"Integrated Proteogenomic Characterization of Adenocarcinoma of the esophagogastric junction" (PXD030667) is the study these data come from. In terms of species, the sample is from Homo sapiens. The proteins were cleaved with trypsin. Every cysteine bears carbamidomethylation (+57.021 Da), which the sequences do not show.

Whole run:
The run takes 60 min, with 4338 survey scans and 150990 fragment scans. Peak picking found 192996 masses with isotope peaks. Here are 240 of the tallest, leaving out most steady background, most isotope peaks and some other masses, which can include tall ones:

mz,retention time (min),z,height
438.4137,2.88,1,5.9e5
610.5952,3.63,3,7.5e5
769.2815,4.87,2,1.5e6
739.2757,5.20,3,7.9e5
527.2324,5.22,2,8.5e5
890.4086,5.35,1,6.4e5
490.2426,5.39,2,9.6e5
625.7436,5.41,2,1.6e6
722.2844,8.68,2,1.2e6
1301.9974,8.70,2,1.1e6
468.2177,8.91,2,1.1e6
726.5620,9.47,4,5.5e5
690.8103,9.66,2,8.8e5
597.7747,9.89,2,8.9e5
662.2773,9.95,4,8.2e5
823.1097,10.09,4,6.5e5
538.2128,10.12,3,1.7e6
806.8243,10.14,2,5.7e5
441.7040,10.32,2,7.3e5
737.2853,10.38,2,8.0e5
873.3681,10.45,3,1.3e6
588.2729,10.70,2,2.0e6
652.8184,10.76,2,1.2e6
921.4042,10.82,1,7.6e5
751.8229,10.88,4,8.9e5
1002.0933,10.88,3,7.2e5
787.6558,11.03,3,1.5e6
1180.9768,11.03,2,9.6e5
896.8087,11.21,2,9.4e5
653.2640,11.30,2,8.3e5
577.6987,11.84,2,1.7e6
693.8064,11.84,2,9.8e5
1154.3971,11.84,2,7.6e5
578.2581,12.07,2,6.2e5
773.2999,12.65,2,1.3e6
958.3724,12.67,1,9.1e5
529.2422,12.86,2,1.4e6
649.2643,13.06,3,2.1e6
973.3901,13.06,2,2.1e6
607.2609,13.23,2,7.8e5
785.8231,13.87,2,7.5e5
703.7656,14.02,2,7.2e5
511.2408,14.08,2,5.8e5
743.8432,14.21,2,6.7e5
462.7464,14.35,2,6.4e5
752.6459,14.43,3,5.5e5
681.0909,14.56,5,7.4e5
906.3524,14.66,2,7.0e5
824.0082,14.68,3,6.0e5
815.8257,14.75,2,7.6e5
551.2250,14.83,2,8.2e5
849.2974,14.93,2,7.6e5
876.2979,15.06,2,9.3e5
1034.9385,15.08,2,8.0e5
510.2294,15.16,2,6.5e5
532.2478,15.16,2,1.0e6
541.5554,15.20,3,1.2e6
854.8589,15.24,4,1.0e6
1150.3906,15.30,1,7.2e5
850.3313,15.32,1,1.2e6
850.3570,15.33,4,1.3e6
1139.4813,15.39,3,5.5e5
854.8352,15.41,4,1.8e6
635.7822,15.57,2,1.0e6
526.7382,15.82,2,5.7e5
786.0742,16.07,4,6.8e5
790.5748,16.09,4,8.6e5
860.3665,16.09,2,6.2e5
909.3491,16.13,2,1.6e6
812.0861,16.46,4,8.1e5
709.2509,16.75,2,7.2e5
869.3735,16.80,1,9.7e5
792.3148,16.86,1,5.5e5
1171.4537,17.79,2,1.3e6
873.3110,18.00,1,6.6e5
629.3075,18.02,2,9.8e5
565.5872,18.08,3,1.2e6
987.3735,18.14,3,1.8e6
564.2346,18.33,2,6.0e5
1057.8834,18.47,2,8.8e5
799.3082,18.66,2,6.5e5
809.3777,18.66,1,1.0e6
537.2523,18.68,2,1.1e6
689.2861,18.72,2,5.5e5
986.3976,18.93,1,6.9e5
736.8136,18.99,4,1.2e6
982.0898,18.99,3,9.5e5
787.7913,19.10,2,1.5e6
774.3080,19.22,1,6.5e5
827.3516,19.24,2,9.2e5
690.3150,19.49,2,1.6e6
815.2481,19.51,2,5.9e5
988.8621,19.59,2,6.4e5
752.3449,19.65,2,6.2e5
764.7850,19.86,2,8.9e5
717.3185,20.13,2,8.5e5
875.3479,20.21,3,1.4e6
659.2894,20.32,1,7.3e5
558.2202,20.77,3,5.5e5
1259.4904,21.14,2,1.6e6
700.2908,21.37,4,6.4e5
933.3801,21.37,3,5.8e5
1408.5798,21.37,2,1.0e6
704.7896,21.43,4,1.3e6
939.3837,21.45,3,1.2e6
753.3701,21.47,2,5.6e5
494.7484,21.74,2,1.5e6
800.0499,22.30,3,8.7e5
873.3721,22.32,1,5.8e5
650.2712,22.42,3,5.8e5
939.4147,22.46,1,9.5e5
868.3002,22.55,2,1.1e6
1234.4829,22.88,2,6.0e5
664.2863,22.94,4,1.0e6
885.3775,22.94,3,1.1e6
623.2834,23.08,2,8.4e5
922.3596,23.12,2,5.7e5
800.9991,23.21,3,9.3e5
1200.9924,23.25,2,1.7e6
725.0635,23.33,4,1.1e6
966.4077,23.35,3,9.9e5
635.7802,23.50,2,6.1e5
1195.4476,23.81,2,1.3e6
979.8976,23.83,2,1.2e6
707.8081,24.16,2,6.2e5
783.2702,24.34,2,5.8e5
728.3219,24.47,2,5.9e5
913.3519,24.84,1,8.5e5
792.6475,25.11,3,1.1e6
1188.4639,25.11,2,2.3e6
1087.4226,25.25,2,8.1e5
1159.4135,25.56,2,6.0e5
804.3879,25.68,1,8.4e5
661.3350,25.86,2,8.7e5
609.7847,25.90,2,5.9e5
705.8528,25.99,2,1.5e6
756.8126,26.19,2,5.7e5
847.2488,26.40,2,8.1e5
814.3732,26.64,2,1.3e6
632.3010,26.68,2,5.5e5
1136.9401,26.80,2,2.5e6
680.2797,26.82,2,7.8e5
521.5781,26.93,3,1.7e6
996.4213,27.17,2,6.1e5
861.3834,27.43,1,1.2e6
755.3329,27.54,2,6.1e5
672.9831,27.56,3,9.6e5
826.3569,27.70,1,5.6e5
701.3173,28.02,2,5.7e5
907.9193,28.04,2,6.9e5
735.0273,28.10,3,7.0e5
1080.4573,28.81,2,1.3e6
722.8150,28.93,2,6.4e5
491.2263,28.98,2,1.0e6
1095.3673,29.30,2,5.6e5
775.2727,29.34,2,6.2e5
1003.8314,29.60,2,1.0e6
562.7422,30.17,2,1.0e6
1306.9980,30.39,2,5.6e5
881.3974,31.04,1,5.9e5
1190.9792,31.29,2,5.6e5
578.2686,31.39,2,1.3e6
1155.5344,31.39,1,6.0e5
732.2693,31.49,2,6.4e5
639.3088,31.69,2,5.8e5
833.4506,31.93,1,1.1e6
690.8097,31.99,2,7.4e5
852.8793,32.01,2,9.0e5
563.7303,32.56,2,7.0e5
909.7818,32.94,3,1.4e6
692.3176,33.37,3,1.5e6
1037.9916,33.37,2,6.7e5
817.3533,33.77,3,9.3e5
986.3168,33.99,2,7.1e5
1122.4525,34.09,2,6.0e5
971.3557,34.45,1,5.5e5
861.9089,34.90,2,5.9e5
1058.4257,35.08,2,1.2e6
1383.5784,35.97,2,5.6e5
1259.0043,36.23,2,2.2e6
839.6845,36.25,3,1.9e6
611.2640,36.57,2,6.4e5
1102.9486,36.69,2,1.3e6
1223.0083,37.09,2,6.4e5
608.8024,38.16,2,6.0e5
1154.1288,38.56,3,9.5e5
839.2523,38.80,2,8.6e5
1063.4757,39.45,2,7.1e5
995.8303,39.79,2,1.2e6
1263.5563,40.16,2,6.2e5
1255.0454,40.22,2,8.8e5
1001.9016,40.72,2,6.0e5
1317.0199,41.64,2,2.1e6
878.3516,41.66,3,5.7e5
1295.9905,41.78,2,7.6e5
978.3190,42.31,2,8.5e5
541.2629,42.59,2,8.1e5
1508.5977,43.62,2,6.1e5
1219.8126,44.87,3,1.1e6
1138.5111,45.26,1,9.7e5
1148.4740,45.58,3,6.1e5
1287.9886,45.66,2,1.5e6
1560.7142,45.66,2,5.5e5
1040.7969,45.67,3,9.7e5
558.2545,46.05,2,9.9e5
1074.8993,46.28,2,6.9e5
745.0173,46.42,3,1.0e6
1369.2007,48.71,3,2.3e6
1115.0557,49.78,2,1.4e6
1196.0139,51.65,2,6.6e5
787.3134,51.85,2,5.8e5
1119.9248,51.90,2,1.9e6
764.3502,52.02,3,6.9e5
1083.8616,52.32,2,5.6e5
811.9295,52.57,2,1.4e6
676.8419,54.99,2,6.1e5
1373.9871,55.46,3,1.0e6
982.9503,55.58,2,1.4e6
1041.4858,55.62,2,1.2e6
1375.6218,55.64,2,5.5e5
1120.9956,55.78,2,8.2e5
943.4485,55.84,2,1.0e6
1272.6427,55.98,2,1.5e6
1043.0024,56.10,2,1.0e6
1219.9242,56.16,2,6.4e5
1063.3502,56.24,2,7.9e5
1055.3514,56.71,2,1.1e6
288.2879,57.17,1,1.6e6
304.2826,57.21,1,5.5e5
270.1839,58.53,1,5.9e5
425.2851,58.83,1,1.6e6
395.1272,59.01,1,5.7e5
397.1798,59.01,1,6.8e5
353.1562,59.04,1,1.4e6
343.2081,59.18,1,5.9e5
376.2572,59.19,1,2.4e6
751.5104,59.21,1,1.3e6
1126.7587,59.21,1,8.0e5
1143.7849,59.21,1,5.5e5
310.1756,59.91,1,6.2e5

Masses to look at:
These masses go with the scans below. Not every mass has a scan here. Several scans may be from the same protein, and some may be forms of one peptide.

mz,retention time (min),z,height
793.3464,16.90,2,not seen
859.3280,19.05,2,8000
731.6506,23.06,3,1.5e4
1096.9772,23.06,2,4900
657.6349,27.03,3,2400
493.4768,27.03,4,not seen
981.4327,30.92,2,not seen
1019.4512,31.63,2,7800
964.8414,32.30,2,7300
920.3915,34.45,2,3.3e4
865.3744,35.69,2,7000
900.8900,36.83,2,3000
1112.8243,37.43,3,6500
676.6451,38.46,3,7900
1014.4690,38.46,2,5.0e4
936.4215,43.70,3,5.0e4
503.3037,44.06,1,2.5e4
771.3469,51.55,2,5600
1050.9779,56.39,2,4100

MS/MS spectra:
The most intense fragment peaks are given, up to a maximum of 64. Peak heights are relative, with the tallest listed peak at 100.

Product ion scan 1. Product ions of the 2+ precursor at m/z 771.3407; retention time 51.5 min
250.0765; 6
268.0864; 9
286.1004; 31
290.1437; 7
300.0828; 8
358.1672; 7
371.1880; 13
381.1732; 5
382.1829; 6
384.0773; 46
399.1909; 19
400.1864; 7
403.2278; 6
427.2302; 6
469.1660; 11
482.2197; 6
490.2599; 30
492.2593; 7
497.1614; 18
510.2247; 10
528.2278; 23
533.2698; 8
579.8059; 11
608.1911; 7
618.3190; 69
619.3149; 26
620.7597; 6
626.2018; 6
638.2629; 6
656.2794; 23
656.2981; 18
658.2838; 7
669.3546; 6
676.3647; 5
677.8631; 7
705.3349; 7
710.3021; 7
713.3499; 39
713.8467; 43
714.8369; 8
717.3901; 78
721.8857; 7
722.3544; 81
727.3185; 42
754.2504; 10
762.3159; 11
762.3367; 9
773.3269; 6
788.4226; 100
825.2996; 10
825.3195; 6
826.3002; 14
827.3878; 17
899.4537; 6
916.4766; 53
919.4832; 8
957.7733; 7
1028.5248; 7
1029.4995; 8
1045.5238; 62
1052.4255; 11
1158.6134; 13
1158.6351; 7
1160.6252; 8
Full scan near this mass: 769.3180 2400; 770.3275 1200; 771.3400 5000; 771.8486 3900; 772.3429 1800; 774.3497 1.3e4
Candidates, best first:
#1 SS[Phospho]EIEQAVQSLDR 0.55
#2 S[Phospho]SEIEQAVQSLDR 0.45
The site of the modification is ambiguous.
Peak annotations under the best match: 286.1004: b3-H3PO4 | 290.1437: y2 | 371.1880: int. IEQ | 384.0773: b3 | 403.2278: y3 | 427.2302: int. QAVQ | 469.1660: a4 | 490.2599: y4 | 497.1614: b4 | 528.2278: b5-H3PO4 | 579.8059: y10 2+ | 608.1911: b5-H2O | 618.3190: y5 | 626.2018: b5 | 656.2794: b6-H3PO4 | 717.3901: y6 | 722.3544: precursor-H3PO4 2+ | 727.3185: b7-H3PO4 | 762.3367: precursor-H2O 2+ | 788.4226: y7 | 825.2996: b7 | 899.4537: y8-NH3 | 916.4766: y8 | 1045.5238: y9 | 1052.4255: b9 | 1158.6134: y10

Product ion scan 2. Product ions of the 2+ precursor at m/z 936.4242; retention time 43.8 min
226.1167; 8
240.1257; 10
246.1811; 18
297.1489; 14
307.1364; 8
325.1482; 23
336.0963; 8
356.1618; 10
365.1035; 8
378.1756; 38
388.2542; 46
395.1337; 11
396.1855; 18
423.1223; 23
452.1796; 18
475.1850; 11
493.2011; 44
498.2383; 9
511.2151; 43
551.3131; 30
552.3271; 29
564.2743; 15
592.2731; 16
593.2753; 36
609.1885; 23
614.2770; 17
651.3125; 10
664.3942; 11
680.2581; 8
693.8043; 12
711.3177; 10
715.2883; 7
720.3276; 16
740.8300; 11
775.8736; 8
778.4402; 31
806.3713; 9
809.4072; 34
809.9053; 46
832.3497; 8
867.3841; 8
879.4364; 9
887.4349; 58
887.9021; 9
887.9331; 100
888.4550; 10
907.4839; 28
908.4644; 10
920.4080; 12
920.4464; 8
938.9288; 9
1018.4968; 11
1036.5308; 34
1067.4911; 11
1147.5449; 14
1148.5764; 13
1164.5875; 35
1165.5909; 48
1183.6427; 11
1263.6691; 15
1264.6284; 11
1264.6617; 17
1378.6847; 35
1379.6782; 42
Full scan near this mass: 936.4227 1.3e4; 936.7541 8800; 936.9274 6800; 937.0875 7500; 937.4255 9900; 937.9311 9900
Candidates, best first:
#1 SS[Phospho]PAADVQEENLYAAVK 0.55
#2 S[Phospho]SPAADVQEENLYAAVK 0.40
The site of the modification is ambiguous.
Peak annotations under the best match: 246.1811: y2 | 325.1482: b4-H3PO4 | 336.0963: int. S[Phospho]PA | 388.2542: y4 | 395.1337: a4 | 396.1855: b5-H3PO4 | 423.1223: b4 | 511.2151: b6-H3PO4 | 551.3131: y5 | 609.1885: b6 | 664.3942: y6 | 778.4402: y7 | 809.4072: y15 2+ | 809.9053: y15 2+ isotope | 867.3841: b9-H3PO4 | 887.4349: precursor-H3PO4 2+ | 887.9331: precursor-H3PO4 2+ isotope | 907.4839: y8 | 1036.5308: y9 | 1147.5449: y10-NH3 | 1164.5875: y10 | 1165.5909: y10 isotope | 1263.6691: y11 | 1264.6617: y11 isotope | 1378.6847: y12 | 1379.6782: y12 isotope

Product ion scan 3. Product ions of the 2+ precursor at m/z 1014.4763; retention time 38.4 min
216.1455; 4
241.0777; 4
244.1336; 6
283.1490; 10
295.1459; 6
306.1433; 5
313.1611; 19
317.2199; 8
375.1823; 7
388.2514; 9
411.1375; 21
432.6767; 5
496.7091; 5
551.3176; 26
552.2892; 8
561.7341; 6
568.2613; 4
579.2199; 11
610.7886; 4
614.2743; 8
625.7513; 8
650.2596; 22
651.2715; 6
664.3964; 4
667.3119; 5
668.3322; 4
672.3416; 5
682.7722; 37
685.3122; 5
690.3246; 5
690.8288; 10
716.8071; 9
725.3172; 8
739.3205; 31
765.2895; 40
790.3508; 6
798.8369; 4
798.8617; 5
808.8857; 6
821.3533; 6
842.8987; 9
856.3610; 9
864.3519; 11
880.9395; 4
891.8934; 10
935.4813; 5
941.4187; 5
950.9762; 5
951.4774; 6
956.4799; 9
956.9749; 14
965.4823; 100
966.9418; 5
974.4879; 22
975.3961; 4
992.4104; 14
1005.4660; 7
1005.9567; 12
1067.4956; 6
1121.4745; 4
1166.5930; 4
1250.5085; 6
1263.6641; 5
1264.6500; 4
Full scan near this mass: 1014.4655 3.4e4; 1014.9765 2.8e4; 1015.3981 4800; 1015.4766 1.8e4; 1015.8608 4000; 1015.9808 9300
Candidates, best first:
#1 RSS[Phospho]PAADVQEENLYAAVK 0.90
#2 RS[Phospho]SPAADVQEENLYAAVK 0.05
The site of the modification is ambiguous.
Peak annotations under the best match: 216.1455: a2 | 306.1433: int. YAA | 313.1611: b3-H3PO4 | 317.2199: y3 | 388.2514: y4 | 411.1375: b3 | 496.7091: b9 2+ | 551.3176: y5 | 552.2892: b6-H3PO4 | 579.2199: b5 | 625.7513: b11 2+ | 650.2596: b6 | 664.3964: y6 | 667.3119: b7-H3PO4 | 682.7722: b12 2+ | 690.3246: b13-H3PO4 2+ | 739.3205: b13 2+ | 765.2895: b7 | 842.8987: b16-H3PO4 2+ | 856.3610: b15 2+ | 864.3519: b8 | 891.8934: b16 2+ | 941.4187: b17 2+ | 965.4823: precursor-H3PO4 2+ | 975.3961: b9-NH3 | 992.4104: b9 | 1005.4660: precursor-H2O 2+ | 1005.9567: precursor-NH3 2+ | 1121.4745: b10 | 1250.5085: b11 | 1263.6641: y11

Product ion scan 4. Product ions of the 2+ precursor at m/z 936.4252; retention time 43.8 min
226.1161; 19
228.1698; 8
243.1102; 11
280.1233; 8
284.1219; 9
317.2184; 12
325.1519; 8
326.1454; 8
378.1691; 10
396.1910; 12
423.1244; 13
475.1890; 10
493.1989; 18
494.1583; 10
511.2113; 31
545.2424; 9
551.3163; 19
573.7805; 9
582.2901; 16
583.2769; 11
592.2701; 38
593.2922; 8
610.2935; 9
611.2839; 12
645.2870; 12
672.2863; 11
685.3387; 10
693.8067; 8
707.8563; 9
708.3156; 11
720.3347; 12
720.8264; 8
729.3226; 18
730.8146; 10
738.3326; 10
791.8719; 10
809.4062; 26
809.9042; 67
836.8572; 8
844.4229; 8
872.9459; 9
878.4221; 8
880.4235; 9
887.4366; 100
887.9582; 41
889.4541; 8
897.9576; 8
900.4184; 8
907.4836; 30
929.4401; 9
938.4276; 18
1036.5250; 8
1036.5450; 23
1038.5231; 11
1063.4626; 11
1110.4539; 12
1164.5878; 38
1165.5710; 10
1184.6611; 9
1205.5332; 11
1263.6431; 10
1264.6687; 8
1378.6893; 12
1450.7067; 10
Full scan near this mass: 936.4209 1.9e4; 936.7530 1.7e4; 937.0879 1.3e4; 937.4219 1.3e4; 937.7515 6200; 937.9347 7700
Relative to scan 3, the neutral mass is about 156.10 Da lighter. Shared peaks include scan 3's y3, y5 and y11. Shifted by that mass: scan 3's b5 to 423.1244 (b4 here), b6 to 494.1583 (b5 here).
Candidates, best first:
#1 S[Phospho]SPAADVQEENLYAAVK 0.60
#2 SS[Phospho]PAADVQEENLYAAVK 0.35
The site of the modification is ambiguous.
Peak annotations under the best match: 228.1698: y2-H2O | 317.2184: y3 | 325.1519: b4-H3PO4 | 396.1910: b5-H3PO4 | 423.1244: b4 | 494.1583: b5 | 511.2113: b6-H3PO4 | 551.3163: y5 | 738.3326: b8-H3PO4 | 809.4062: y15 2+ | 844.4229: y16-NH3 2+ | 887.4366: precursor-H3PO4 2+ | 907.4836: y8 | 1036.5250: y9 | 1110.4539: b11-H3PO4 | 1164.5878: y10 | 1263.6431: y11 | 1378.6893: y12

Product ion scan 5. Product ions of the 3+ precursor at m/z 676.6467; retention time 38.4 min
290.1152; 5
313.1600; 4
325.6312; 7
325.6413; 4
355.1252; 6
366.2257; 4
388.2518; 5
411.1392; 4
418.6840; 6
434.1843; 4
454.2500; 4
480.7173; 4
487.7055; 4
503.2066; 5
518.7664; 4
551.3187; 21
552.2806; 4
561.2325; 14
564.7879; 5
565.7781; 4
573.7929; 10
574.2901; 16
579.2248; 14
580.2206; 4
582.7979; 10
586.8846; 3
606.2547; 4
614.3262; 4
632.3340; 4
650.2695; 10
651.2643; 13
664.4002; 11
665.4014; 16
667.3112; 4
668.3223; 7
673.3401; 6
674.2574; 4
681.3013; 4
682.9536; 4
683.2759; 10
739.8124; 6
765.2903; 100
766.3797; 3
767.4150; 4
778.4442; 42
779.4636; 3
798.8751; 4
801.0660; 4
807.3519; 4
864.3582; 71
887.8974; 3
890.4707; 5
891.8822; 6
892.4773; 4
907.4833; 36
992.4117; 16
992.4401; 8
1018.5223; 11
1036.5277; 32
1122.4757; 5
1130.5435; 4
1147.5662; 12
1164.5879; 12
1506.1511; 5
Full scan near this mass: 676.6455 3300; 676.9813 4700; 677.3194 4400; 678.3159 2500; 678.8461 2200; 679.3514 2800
Same neutral mass as scan 3, in a different charge state and at about the same time. Recurring here: that scan's b6, b7, b8, b9, b16 2+, y4, y5 and y6.
Candidates, best first:
#1 RSS[Phospho]PAADVQEENLYAAVK 0.75
#2 RS[Phospho]SPAADVQEENLYAAVK 0.20
The site of the modification is ambiguous.
Peak annotations under the best match: 290.1152: b5 2+ | 313.1600: b3-H3PO4 | 325.6413: b6 2+ | 388.2518: y4 | 411.1392: b3 | 454.2500: y8 2+ | 487.7055: b9-H2O 2+ | 518.7664: y9 2+ | 551.3187: y5 | 552.2806: b6-H3PO4 | 561.2325: b10 2+ | 573.7929: y10-H2O 2+ | 574.2901: y10-NH3 2+ | 579.2248: b5 | 582.7979: y10 2+ | 632.3340: y11 2+ | 650.2695: b6 | 664.4002: y6 | 667.3112: b7-H3PO4 | 674.2574: b12-NH3 2+ | 765.2903: b7 | 766.3797: b8-H3PO4 | 778.4442: y7 | 864.3582: b8 | 890.4707: y8-NH3 | 891.8822: b16 2+ | 907.4833: y8 | 992.4117: b9 | 1018.5223: y9-H2O | 1036.5277: y9 | 1147.5662: y10-NH3 | 1164.5879: y10

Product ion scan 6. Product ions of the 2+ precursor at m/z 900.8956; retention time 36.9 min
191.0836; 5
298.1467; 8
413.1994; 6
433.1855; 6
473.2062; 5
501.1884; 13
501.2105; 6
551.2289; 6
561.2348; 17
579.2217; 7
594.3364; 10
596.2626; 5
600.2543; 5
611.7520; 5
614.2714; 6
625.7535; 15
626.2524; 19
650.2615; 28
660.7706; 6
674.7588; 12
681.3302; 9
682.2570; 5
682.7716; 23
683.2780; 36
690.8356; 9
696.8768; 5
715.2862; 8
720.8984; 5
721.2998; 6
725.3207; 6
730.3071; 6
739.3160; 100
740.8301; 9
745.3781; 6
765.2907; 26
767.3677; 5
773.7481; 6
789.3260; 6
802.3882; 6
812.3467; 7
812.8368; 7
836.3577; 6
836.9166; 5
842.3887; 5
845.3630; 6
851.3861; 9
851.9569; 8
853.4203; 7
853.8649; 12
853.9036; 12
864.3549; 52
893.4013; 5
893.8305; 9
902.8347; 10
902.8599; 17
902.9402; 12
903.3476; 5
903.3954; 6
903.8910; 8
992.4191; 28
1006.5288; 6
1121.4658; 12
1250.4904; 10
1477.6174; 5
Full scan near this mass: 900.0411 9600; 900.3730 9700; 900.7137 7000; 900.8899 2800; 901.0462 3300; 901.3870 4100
Compared with scan 3, the neutral mass is about 227.16 Da lighter. The peaks in common include scan 3's b7, b8, b9, b10, b11, b11 2+, b12 2+ and b13 2+.
Candidates, best first:
#1 RSS[Phospho]PAADVQEENLYAA 0.80
#2 RS[Phospho]SPAADVQEENLYAA 0.15
The site of the modification is ambiguous.
Peak annotations under the best match: 501.1884: int. QEEN | 551.2289: a5 | 561.2348: b10 2+ | 579.2217: b5 | 625.7535: b11 2+ | 626.2524: b11 2+ isotope | 650.2615: b6 | 682.7716: b12 2+ | 683.2780: b12 2+ isotope | 730.3071: b13-H2O 2+ | 739.3160: b13 2+ | 765.2907: b7 | 812.3467: b14-NH3 2+ | 836.3577: a8 | 864.3549: b8 | 992.4191: b9 | 1121.4658: b10 | 1250.4904: b11 | 1477.6174: b13

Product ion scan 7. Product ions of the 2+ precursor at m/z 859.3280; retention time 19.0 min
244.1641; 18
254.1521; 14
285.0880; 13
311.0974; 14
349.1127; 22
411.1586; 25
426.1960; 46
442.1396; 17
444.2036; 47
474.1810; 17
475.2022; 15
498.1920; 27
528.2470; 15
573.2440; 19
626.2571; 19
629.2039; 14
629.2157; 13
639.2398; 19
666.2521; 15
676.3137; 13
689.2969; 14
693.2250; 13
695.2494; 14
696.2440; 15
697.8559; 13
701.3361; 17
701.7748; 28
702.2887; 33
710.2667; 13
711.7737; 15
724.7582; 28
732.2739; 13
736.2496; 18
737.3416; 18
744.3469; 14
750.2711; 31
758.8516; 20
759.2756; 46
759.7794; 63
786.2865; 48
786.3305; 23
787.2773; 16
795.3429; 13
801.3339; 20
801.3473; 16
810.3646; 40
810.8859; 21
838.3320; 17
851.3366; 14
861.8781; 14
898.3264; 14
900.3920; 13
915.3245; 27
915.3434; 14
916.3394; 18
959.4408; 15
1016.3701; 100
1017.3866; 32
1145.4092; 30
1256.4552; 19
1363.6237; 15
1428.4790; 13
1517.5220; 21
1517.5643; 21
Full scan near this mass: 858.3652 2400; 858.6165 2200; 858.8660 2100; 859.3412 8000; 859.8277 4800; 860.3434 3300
Candidates, best first:
#1 SLAGDEETECQSS[Phospho]PK 0.90
#2 SLAGDEETECQS[Phospho]SPK 0.05
The site of the modification is ambiguous.
Peak annotations under the best match: 244.1641: y2 | 254.1521: b3-H2O | 411.1586: y3 | 426.1960: b5-H2O | 444.2036: b5 | 498.1920: y4 | 573.2440: b6 | 626.2571: y5 | 629.2157: y10-NH3 2+ | 695.2494: y11 2+ | 702.2887: b7 | 750.2711: y13-H2O 2+ | 759.2756: y13 2+ | 759.7794: y13 2+ isotope | 786.2865: y6 | 915.3245: y7 | 1016.3701: y8 | 1145.4092: y9 | 1256.4552: y10-H2O | 1428.4790: y12-H2O | 1517.5643: y13

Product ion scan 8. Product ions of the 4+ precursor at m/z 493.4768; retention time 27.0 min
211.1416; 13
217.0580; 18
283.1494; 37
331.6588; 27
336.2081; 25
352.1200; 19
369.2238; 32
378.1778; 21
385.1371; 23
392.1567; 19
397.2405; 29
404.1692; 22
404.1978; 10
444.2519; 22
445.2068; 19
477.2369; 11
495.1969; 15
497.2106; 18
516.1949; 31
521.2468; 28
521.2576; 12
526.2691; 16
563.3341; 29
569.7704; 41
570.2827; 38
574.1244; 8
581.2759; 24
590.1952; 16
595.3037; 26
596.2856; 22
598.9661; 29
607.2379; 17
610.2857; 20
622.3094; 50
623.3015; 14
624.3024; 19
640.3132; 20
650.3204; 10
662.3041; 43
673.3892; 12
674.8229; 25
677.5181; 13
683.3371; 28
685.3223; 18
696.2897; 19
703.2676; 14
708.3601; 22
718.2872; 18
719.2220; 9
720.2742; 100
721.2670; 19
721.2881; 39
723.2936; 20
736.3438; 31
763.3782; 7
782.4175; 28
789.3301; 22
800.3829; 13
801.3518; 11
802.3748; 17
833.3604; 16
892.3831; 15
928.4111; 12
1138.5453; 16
Candidates, best first:
#1 RGS[Phospho]PQNLPIEHHFACK 0.99
Peak annotations: 283.1494: b3-H3PO4 | 331.6588: y5 2+ | 378.1778: y3 | 521.2468: y8 2+ | 569.7704: y9 2+ | 622.3094: b6-H3PO4 | 662.3041: y5 | 674.8229: y11-NH3 2+ | 683.3371: y11 2+ | 720.2742: b6 | 833.3604: b7 | 928.4111: y7 | 1138.5453: y9

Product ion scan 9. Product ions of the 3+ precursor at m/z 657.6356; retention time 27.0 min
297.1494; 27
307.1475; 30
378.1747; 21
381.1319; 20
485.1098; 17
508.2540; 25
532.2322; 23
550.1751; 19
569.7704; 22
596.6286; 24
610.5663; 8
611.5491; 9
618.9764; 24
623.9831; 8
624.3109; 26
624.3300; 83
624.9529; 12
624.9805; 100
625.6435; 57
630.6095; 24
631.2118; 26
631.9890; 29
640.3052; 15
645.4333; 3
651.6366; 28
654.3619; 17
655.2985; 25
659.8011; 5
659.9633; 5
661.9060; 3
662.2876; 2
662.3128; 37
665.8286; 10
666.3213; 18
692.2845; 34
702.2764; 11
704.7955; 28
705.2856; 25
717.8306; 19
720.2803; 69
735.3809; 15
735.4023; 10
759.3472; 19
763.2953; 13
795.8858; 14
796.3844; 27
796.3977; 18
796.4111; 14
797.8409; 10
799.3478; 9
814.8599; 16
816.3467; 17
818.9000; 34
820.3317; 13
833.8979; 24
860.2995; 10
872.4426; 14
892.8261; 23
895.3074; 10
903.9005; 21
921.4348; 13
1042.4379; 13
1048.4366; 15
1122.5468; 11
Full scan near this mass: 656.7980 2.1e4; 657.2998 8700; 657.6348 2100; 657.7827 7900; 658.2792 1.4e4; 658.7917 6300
Same neutral mass as scan 8, at another charge and at about the same time. The peaks in common include that scan's b6, y3, y5 and y9 2+.
Candidates, best first:
#1 RGS[Phospho]PQNLPIEHHFACK 0.90
Peak annotations: 307.1475: y2 | 378.1747: y3 | 381.1319: b3 | 508.2540: b5-H3PO4 | 569.7704: y9 2+ | 624.9805: precursor-H3PO4 3+ | 651.6366: precursor-H2O 3+ | 655.2985: b11 2+ | 662.3128: y5 | 692.2845: a6 | 702.2764: b6-H2O | 720.2803: b6 | 735.3809: b7-H3PO4 | 795.8858: y13 2+ | 796.3844: y13 2+ isotope | 799.3478: y6 | 816.3467: b7-NH3 | 903.9005: b15-H2O 2+

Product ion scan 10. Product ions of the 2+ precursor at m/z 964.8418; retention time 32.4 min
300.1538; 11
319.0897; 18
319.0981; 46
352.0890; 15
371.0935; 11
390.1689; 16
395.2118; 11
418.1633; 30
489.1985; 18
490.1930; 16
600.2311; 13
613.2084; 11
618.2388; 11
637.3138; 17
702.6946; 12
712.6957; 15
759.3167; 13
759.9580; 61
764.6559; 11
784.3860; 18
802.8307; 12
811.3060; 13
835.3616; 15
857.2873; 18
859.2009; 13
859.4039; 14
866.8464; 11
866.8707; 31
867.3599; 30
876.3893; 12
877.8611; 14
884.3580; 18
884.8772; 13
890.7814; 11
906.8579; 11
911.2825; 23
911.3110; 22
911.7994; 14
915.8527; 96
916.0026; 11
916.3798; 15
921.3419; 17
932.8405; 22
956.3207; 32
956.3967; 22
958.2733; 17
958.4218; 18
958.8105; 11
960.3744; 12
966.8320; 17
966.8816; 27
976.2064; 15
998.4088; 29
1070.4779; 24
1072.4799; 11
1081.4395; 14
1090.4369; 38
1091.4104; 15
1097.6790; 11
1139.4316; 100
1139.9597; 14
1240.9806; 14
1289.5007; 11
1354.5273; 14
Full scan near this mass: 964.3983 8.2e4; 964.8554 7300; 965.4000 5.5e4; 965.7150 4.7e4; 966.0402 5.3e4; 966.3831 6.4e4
Candidates, best first: unidentified

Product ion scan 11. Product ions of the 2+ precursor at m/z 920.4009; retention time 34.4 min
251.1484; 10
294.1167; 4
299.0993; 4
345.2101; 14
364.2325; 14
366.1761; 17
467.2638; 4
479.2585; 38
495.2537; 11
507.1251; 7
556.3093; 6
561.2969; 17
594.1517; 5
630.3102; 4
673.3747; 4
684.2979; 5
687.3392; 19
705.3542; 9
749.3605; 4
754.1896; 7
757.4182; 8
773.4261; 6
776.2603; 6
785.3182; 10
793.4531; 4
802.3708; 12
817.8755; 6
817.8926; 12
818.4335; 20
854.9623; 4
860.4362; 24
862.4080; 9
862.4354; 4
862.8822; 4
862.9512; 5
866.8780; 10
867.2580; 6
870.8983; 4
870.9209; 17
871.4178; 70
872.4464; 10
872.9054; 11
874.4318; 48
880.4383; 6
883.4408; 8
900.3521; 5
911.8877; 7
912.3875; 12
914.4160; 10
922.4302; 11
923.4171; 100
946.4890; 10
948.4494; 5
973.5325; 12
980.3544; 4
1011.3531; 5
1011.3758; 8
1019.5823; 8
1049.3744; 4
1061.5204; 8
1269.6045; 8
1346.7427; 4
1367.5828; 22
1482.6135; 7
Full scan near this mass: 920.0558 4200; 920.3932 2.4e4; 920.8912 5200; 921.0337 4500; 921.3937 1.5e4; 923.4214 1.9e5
Candidates, best first:
#1 S[Phospho]HSDSCILSSNNLPTK 0.85
#2 SHS[Phospho]DSCILSSNNLPTK 0.15
The site of the modification is ambiguous.
Peak annotations under the best match: 294.1167: b3-H3PO4 | 345.2101: y3 | 507.1251: b4 | 594.1517: b5 | 754.1896: b6 | 773.4261: y7 | 860.4362: y8 | 867.2580: b7 | 871.4178: precursor-H3PO4 2+ | 911.8877: precursor-NH3 2+ | 912.3875: precursor-NH3 2+ isotope | 973.5325: y9 | 980.3544: b8 | 1049.3744: b9-H2O

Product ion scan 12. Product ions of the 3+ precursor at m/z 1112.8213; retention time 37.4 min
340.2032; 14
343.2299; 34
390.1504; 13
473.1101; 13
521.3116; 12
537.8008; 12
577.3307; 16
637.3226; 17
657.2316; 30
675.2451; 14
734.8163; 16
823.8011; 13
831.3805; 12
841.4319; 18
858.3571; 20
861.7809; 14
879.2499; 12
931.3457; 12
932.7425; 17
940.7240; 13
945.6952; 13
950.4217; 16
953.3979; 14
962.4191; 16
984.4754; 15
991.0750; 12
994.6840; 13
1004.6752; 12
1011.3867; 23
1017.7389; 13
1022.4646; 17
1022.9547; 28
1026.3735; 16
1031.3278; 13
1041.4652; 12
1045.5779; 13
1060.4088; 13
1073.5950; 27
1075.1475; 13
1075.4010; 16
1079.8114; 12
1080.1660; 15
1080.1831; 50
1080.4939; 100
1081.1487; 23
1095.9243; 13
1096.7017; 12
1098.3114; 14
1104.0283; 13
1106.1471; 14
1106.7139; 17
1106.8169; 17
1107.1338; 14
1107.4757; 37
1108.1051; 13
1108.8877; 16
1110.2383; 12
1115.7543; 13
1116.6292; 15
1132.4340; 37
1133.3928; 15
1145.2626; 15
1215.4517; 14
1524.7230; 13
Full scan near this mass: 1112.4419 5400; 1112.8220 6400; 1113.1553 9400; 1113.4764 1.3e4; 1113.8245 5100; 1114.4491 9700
Candidates, best first:
#1 DTQS[Phospho]EDRVELDSQSPHDEDPQAVTYAPVK 0.25
#2 DTQSEDRVELDSQS[Phospho]PHDEDPQAVTYAPVK 0.20
#3 DT[Phospho]QSEDRVELDSQSPHDEDPQAVTYAPVK 0.10
#4 DTQSEDRVELDS[Phospho]QSPHDEDPQAVTYAPVK 0.05
The site of the modification is ambiguous.
Peak annotations under the best match: 343.2299: y3 | 577.3307: y5 | 1011.3867: b8 | 1073.5950: y10 | 1080.1660: precursor-H3PO4 3+ | 1106.8169: precursor-H2O 3+ | 1107.1338: precursor-NH3 3+ | 1107.4757: precursor-NH3 3+ isotope | 1132.4340: b19 2+

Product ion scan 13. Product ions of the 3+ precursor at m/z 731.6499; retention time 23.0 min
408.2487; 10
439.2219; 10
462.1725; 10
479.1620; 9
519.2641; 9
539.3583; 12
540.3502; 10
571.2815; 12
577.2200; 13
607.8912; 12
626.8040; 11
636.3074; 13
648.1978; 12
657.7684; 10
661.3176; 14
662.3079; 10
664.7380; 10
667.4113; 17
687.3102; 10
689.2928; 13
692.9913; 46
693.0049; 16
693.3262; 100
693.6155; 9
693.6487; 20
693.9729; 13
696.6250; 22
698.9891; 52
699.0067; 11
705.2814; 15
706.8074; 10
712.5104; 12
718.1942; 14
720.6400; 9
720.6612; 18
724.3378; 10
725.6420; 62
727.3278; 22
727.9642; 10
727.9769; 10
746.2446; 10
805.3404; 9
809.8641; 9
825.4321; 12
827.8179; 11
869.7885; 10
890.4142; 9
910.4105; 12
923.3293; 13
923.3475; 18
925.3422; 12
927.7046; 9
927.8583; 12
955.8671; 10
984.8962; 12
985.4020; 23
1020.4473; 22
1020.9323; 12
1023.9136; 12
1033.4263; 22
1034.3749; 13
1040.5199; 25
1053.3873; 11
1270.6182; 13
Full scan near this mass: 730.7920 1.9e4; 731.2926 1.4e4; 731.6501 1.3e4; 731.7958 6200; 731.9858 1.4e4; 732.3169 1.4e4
Candidates, best first:
#1 KPLSLAGDEETECQSS[Phospho]PKH 0.20
#2 KPLSLAGDEETECQS[Phospho]SPKH 0.05
The site of the modification is ambiguous.
Peak annotations under the best match: 462.1725: y7 2+ | 539.3583: b5 | 571.2815: b11 2+ | 577.2200: y9 2+ | 626.8040: b12-H2O 2+ | 667.4113: b7 | 698.9891: precursor-H3PO4 3+ | 725.6420: precursor-H2O 3+ | 827.8179: y14 2+ | 923.3475: y7 | 927.8583: y16 2+ | 1023.9136: y18-H2O 2+ | 1034.3749: y8-H2O | 1040.5199: b10 | 1270.6182: b12

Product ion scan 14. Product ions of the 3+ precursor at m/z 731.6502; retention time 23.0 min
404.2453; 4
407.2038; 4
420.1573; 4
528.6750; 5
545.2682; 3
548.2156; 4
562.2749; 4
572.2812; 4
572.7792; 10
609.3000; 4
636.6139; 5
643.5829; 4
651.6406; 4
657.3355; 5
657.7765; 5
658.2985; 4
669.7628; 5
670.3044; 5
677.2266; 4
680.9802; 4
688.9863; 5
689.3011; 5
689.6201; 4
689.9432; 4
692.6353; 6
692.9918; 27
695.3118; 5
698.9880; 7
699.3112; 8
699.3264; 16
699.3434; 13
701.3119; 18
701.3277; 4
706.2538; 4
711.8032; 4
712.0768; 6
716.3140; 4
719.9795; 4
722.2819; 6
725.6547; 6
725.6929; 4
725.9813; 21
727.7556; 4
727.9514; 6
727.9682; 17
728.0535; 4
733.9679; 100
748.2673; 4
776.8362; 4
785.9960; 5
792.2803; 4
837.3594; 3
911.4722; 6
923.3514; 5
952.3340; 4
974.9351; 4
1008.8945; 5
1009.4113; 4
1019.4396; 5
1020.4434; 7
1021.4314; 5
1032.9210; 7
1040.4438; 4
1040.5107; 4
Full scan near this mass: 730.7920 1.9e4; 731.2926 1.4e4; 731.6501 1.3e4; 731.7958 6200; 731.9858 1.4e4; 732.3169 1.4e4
Candidates, best first:
#1 KPLSLAGDEETECQSS[Phospho]PKH 0.70
Peak annotations: 548.2156: y4 | 562.2749: b11-H2O 2+ | 698.9880: precursor-H3PO4 3+ | 699.3264: precursor-H3PO4 3+ isotope | 706.2538: y11 2+ | 725.6547: precursor-H2O 3+ | 725.9813: precursor-NH3 3+ | 792.2803: y13 2+ | 911.4722: b9 | 1019.4396: b18 2+ | 1032.9210: y18 2+ | 1040.5107: b10

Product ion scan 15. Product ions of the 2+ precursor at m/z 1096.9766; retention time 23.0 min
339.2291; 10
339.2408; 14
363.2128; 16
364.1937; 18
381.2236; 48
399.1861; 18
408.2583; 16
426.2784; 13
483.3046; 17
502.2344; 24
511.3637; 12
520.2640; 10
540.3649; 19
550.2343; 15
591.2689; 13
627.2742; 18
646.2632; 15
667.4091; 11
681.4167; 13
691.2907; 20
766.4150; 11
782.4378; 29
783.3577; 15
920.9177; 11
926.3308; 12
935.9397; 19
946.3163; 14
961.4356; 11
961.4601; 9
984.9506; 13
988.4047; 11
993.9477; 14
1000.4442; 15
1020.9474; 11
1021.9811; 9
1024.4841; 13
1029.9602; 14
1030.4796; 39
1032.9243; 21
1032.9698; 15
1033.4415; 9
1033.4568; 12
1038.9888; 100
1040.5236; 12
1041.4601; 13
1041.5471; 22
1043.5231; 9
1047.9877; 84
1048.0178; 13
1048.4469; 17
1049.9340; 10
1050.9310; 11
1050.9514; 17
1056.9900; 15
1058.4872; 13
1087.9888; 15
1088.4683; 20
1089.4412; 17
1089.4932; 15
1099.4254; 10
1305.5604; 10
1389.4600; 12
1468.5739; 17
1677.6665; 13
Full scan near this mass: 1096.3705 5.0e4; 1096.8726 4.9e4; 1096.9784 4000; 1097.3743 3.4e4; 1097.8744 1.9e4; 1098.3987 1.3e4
Candidates, best first:
#1 KPLSLAGDEETECQSS[Phospho]PKH 0.60
#2 KPLSLAGDEET[Phospho]ECQSSPKH 0.10
The site of the modification is ambiguous.
Peak annotations under the best match: 339.2408: b3 | 363.2128: y3-H2O | 364.1937: y3-NH3 | 381.2236: y3 | 408.2583: b4-H2O | 426.2784: b4 | 667.4091: b7 | 782.4378: b8 | 1032.9243: y18 2+ | 1040.5236: b10 | 1047.9877: precursor-H3PO4 2+ | 1087.9888: precursor-H2O 2+ | 1088.4683: precursor-NH3 2+

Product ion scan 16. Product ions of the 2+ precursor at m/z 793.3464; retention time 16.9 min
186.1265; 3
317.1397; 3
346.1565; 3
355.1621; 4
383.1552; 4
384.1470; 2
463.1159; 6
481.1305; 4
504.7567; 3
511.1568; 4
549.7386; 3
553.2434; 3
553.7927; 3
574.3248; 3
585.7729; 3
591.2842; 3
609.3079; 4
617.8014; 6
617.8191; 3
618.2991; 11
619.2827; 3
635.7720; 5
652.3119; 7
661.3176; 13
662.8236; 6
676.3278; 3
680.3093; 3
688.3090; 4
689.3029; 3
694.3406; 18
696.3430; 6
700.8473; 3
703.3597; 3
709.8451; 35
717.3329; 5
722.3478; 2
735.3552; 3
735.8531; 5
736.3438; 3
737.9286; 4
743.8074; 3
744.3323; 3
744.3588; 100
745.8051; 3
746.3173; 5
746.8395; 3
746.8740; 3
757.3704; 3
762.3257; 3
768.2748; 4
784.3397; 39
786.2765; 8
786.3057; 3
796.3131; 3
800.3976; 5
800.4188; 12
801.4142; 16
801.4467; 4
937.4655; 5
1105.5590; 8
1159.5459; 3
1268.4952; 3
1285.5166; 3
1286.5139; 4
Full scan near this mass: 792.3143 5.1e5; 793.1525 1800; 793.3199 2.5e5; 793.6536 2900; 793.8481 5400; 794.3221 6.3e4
Candidates, best first:
#1 S[Phospho]PSEPAHPEATTPGK 0.99
Peak annotations: 383.1552: b4-H3PO4 | 463.1159: b4-H2O | 481.1305: b4 | 504.7567: y10 2+ | 574.3248: y6 | 617.8014: y12 2+ | 619.2827: int. PSEPAH | 652.3119: y13-H2O 2+ | 661.3176: y13 2+ | 688.3090: b7-H3PO4 | 700.8473: y14-H2O 2+ | 703.3597: y7 | 709.8451: y14 2+ | 744.3588: precursor-H3PO4 2+ | 768.2748: b7-H2O | 784.3397: precursor-H2O 2+ | 786.2765: b7 | 800.4188: y8 | 937.4655: y9 | 1105.5590: y11 | 1285.5166: b12 | 1286.5139: b12 isotope

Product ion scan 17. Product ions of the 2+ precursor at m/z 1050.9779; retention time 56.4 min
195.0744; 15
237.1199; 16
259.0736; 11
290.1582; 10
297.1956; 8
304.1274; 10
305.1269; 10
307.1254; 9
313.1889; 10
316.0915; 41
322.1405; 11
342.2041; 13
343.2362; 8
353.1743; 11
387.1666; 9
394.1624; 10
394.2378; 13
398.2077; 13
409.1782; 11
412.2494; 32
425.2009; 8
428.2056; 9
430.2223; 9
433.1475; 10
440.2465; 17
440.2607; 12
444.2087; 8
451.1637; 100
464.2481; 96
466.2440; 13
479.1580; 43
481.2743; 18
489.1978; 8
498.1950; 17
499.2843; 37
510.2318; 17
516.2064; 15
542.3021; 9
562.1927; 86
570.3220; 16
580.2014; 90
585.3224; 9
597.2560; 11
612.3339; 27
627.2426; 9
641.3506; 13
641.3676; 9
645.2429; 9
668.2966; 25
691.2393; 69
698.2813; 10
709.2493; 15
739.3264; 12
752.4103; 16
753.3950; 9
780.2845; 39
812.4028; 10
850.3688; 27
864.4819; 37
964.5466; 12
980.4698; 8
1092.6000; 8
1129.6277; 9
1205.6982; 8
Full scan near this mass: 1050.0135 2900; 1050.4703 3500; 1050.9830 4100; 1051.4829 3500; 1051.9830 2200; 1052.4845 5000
Candidates, best first:
#1 [Gln->pyro-Glu]-QM[Oxidation]GYTEAIEVIQAASS[Phospho]PVK 0.99
Peak annotations: 195.0744: b2-CH4SO | 259.0736: b2 | 304.1274: int. GYT-H2O | 316.0915: b3 | 322.1405: int. GYT | 343.2362: y3 | 412.2494: y4-H3PO4 | 451.1637: a4 | 479.1580: b4 | 499.2843: y5-H3PO4 | 510.2318: y4 | 516.2064: b5-CH4SO | 562.1927: b5-H2O | 570.3220: y6-H3PO4 | 580.2014: b5 | 597.2560: y5 | 641.3676: y7-H3PO4 | 668.2966: y6 | 691.2393: b6-H2O | 709.2493: b6 | 739.3264: y7 | 780.2845: b7 | 850.3688: y8-NH3 | 980.4698: y9

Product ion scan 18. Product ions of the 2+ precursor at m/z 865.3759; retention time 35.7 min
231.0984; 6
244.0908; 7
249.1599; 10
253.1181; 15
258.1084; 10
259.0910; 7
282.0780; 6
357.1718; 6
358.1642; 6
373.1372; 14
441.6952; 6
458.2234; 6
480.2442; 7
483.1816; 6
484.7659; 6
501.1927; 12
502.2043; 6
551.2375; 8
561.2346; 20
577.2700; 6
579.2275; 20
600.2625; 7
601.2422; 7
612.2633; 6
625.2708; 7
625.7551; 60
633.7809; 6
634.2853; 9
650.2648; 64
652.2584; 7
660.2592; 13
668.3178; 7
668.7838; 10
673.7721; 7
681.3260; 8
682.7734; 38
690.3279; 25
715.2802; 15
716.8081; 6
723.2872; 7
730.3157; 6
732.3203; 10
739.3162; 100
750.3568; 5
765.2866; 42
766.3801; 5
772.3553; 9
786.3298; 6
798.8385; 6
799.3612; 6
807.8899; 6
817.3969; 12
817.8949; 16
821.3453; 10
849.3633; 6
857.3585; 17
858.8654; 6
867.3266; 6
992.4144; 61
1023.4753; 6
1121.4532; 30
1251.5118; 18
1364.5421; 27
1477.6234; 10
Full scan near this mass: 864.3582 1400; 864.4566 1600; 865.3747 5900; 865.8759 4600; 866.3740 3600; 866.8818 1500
Relative to scan 3, the neutral mass is about 298.20 Da lighter. Shared peaks include that scan's b5, b6, b7, b9, b10, b11 2+, b12 2+ and b13 2+. Shifted by that mass: scan 3's y5 to 253.1181 (y2 here).
Candidates, best first:
#1 RSS[Phospho]PAADVQEENLYA 0.80
#2 RS[Phospho]SPAADVQEENLYA 0.15
The site of the modification is ambiguous.
Peak annotations under the best match: 231.0984: int. EE-CO | 244.0908: int. EN | 253.1181: y2 | 258.1084: int. QE | 259.0910: int. EE | 480.2442: y4 | 501.1927: int. QEEN | 561.2346: b10 2+ | 579.2275: b5 | 625.7551: b11 2+ | 633.7809: b12-H3PO4 2+ | 634.2853: b12-H3PO4 2+ isotope | 650.2648: b6 | 673.7721: b12-H2O 2+ | 682.7734: b12 2+ | 690.3279: b13-H3PO4 2+ | 730.3157: b13-H2O 2+ | 739.3162: b13 2+ | 765.2866: b7 | 766.3801: b8-H3PO4 | 849.3633: y7-NH3 | 992.4144: b9 | 1023.4753: b10-H3PO4 | 1121.4532: b10 | 1364.5421: b12 | 1477.6234: b13

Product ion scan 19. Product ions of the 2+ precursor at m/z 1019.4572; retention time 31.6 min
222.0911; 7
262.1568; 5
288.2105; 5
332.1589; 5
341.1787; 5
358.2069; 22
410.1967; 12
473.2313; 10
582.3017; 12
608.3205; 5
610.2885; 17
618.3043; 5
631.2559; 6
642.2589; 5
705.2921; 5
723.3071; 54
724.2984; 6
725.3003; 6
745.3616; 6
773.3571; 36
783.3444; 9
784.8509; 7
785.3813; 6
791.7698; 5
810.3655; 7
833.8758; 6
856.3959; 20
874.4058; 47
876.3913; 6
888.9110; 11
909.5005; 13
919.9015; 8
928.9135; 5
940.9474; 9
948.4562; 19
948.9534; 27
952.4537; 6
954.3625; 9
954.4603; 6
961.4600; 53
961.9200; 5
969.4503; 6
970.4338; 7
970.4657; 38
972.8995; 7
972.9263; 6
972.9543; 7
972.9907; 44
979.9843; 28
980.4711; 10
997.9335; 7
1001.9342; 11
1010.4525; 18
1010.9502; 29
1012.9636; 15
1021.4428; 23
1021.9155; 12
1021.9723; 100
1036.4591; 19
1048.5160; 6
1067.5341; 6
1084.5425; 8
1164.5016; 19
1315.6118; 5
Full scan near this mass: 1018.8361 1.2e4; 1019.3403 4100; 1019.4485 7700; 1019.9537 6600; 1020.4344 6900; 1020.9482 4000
Candidates, best first:
#1 LSGNTHYTPLCAPTS[Phospho]PNK 0.85
Peak annotations: 341.1787: y3-NH3 | 358.2069: y3 | 473.2313: b5 | 582.3017: a6 | 610.2885: b6 | 705.2921: y6-H2O | 723.3071: y6 | 745.3616: a7 | 773.3571: b7 | 783.3444: y13 2+ | 833.8758: y14 2+ | 856.3959: b8-H2O | 874.4058: b8 | 954.3625: y8 | 970.4657: precursor-H3PO4 2+ | 1010.4525: precursor-H2O 2+ | 1010.9502: precursor-NH3 2+ | 1067.5341: b10-NH3 | 1084.5425: b10 | 1164.5016: y10 | 1315.6118: b12

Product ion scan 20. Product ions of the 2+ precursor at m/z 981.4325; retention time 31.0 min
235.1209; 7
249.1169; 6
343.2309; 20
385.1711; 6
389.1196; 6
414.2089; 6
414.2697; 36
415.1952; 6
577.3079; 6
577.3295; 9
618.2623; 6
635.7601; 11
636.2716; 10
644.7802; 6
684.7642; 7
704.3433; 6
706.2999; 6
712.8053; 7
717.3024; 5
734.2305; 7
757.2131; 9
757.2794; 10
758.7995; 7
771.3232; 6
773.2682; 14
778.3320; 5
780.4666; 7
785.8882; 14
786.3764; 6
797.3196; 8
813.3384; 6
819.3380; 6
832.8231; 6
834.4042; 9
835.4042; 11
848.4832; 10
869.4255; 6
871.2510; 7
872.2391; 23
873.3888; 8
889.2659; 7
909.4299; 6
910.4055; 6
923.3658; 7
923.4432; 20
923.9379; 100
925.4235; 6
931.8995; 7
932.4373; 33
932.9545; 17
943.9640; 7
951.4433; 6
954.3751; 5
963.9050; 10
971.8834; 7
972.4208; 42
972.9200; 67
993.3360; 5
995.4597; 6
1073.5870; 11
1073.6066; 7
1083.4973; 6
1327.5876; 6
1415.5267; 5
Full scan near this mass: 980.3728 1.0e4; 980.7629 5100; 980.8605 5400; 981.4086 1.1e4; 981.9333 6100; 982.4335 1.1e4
Candidates, best first:
#1 QS[Phospho]PHDEDPQAVTYAPVK 0.65
Peak annotations: 343.2309: y3 | 414.2697: y4 | 577.3295: y5 | 684.7642: b12-NH3 2+ | 757.2131: b6-NH3 | 848.4832: y8 | 871.2510: b7-H2O | 872.2391: b7-NH3 | 889.2659: b7 | 932.4373: precursor-H3PO4 2+ | 972.4208: precursor-H2O 2+ | 972.9200: precursor-NH3 2+ | 1073.6066: y10

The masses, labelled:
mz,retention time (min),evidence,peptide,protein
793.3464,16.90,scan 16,S[Phospho]PSEPAHPEATTPGK,MPND
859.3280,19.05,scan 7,SLAGDEETECQSS[Phospho]PK (site uncertain),TRPT1
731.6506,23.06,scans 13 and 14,KPLSLAGDEETECQSS[Phospho]PKH (uncertain),"TRPT1, if the peptide is right"
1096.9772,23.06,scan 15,KPLSLAGDEETECQSS[Phospho]PKH (uncertain),"TRPT1, if the peptide is right"
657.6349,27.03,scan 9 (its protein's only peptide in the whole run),RGS[Phospho]PQNLPIEHHFACK,ZNF275 (rests on one peptide)
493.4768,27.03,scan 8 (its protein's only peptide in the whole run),RGS[Phospho]PQNLPIEHHFACK,ZNF275 (rests on one peptide)
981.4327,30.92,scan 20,QS[Phospho]PHDEDPQAVTYAPVK (uncertain),"LILRB3, if the peptide is right"
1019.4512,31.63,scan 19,LSGNTHYTPLCAPTS[Phospho]PNK,C2CD3
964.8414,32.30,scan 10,unknown,-
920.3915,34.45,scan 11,S[Phospho]HSDSCILSSNNLPTK (site uncertain),C2CD3
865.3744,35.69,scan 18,RSS[Phospho]PAADVQEENLYA (site uncertain),LILRB3
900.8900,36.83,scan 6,RSS[Phospho]PAADVQEENLYAA (site uncertain),LILRB3
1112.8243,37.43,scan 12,DTQS[Phospho]EDRVELDSQSPHDEDPQAVTYAPVK (only a guess),"LILRB3, if the peptide is right"
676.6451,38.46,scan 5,RSS[Phospho]PAADVQEENLYAAVK (site uncertain),LILRB3
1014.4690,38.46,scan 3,RSS[Phospho]PAADVQEENLYAAVK (site uncertain),LILRB3
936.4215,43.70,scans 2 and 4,S[Phospho]SPAADVQEENLYAAVK (site uncertain),LILRB3
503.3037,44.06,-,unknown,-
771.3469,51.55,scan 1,SS[Phospho]EIEQAVQSLDR (site uncertain),ARPC5L
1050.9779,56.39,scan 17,[Gln->pyro-Glu]-QM[Oxidation]GYTEAIEVIQAASS[Phospho]PVK,NFKB1

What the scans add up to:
- Scans 2, 3, 4, 5, 6 and 18: 4 peptides of Leukocyte immunoglobulin-like receptor subfamily B member 3 (LILRB3, O75022). These scans cover residues 501-518 of its 631 residues. Scans 12 and 20 may belong here too.
- Scans 11 and 19: 2 peptides of C2 domain-containing protein 3 (C2CD3, Q4AC94). These scans cover residues 299-314 and 714-731 of its 2353 residues.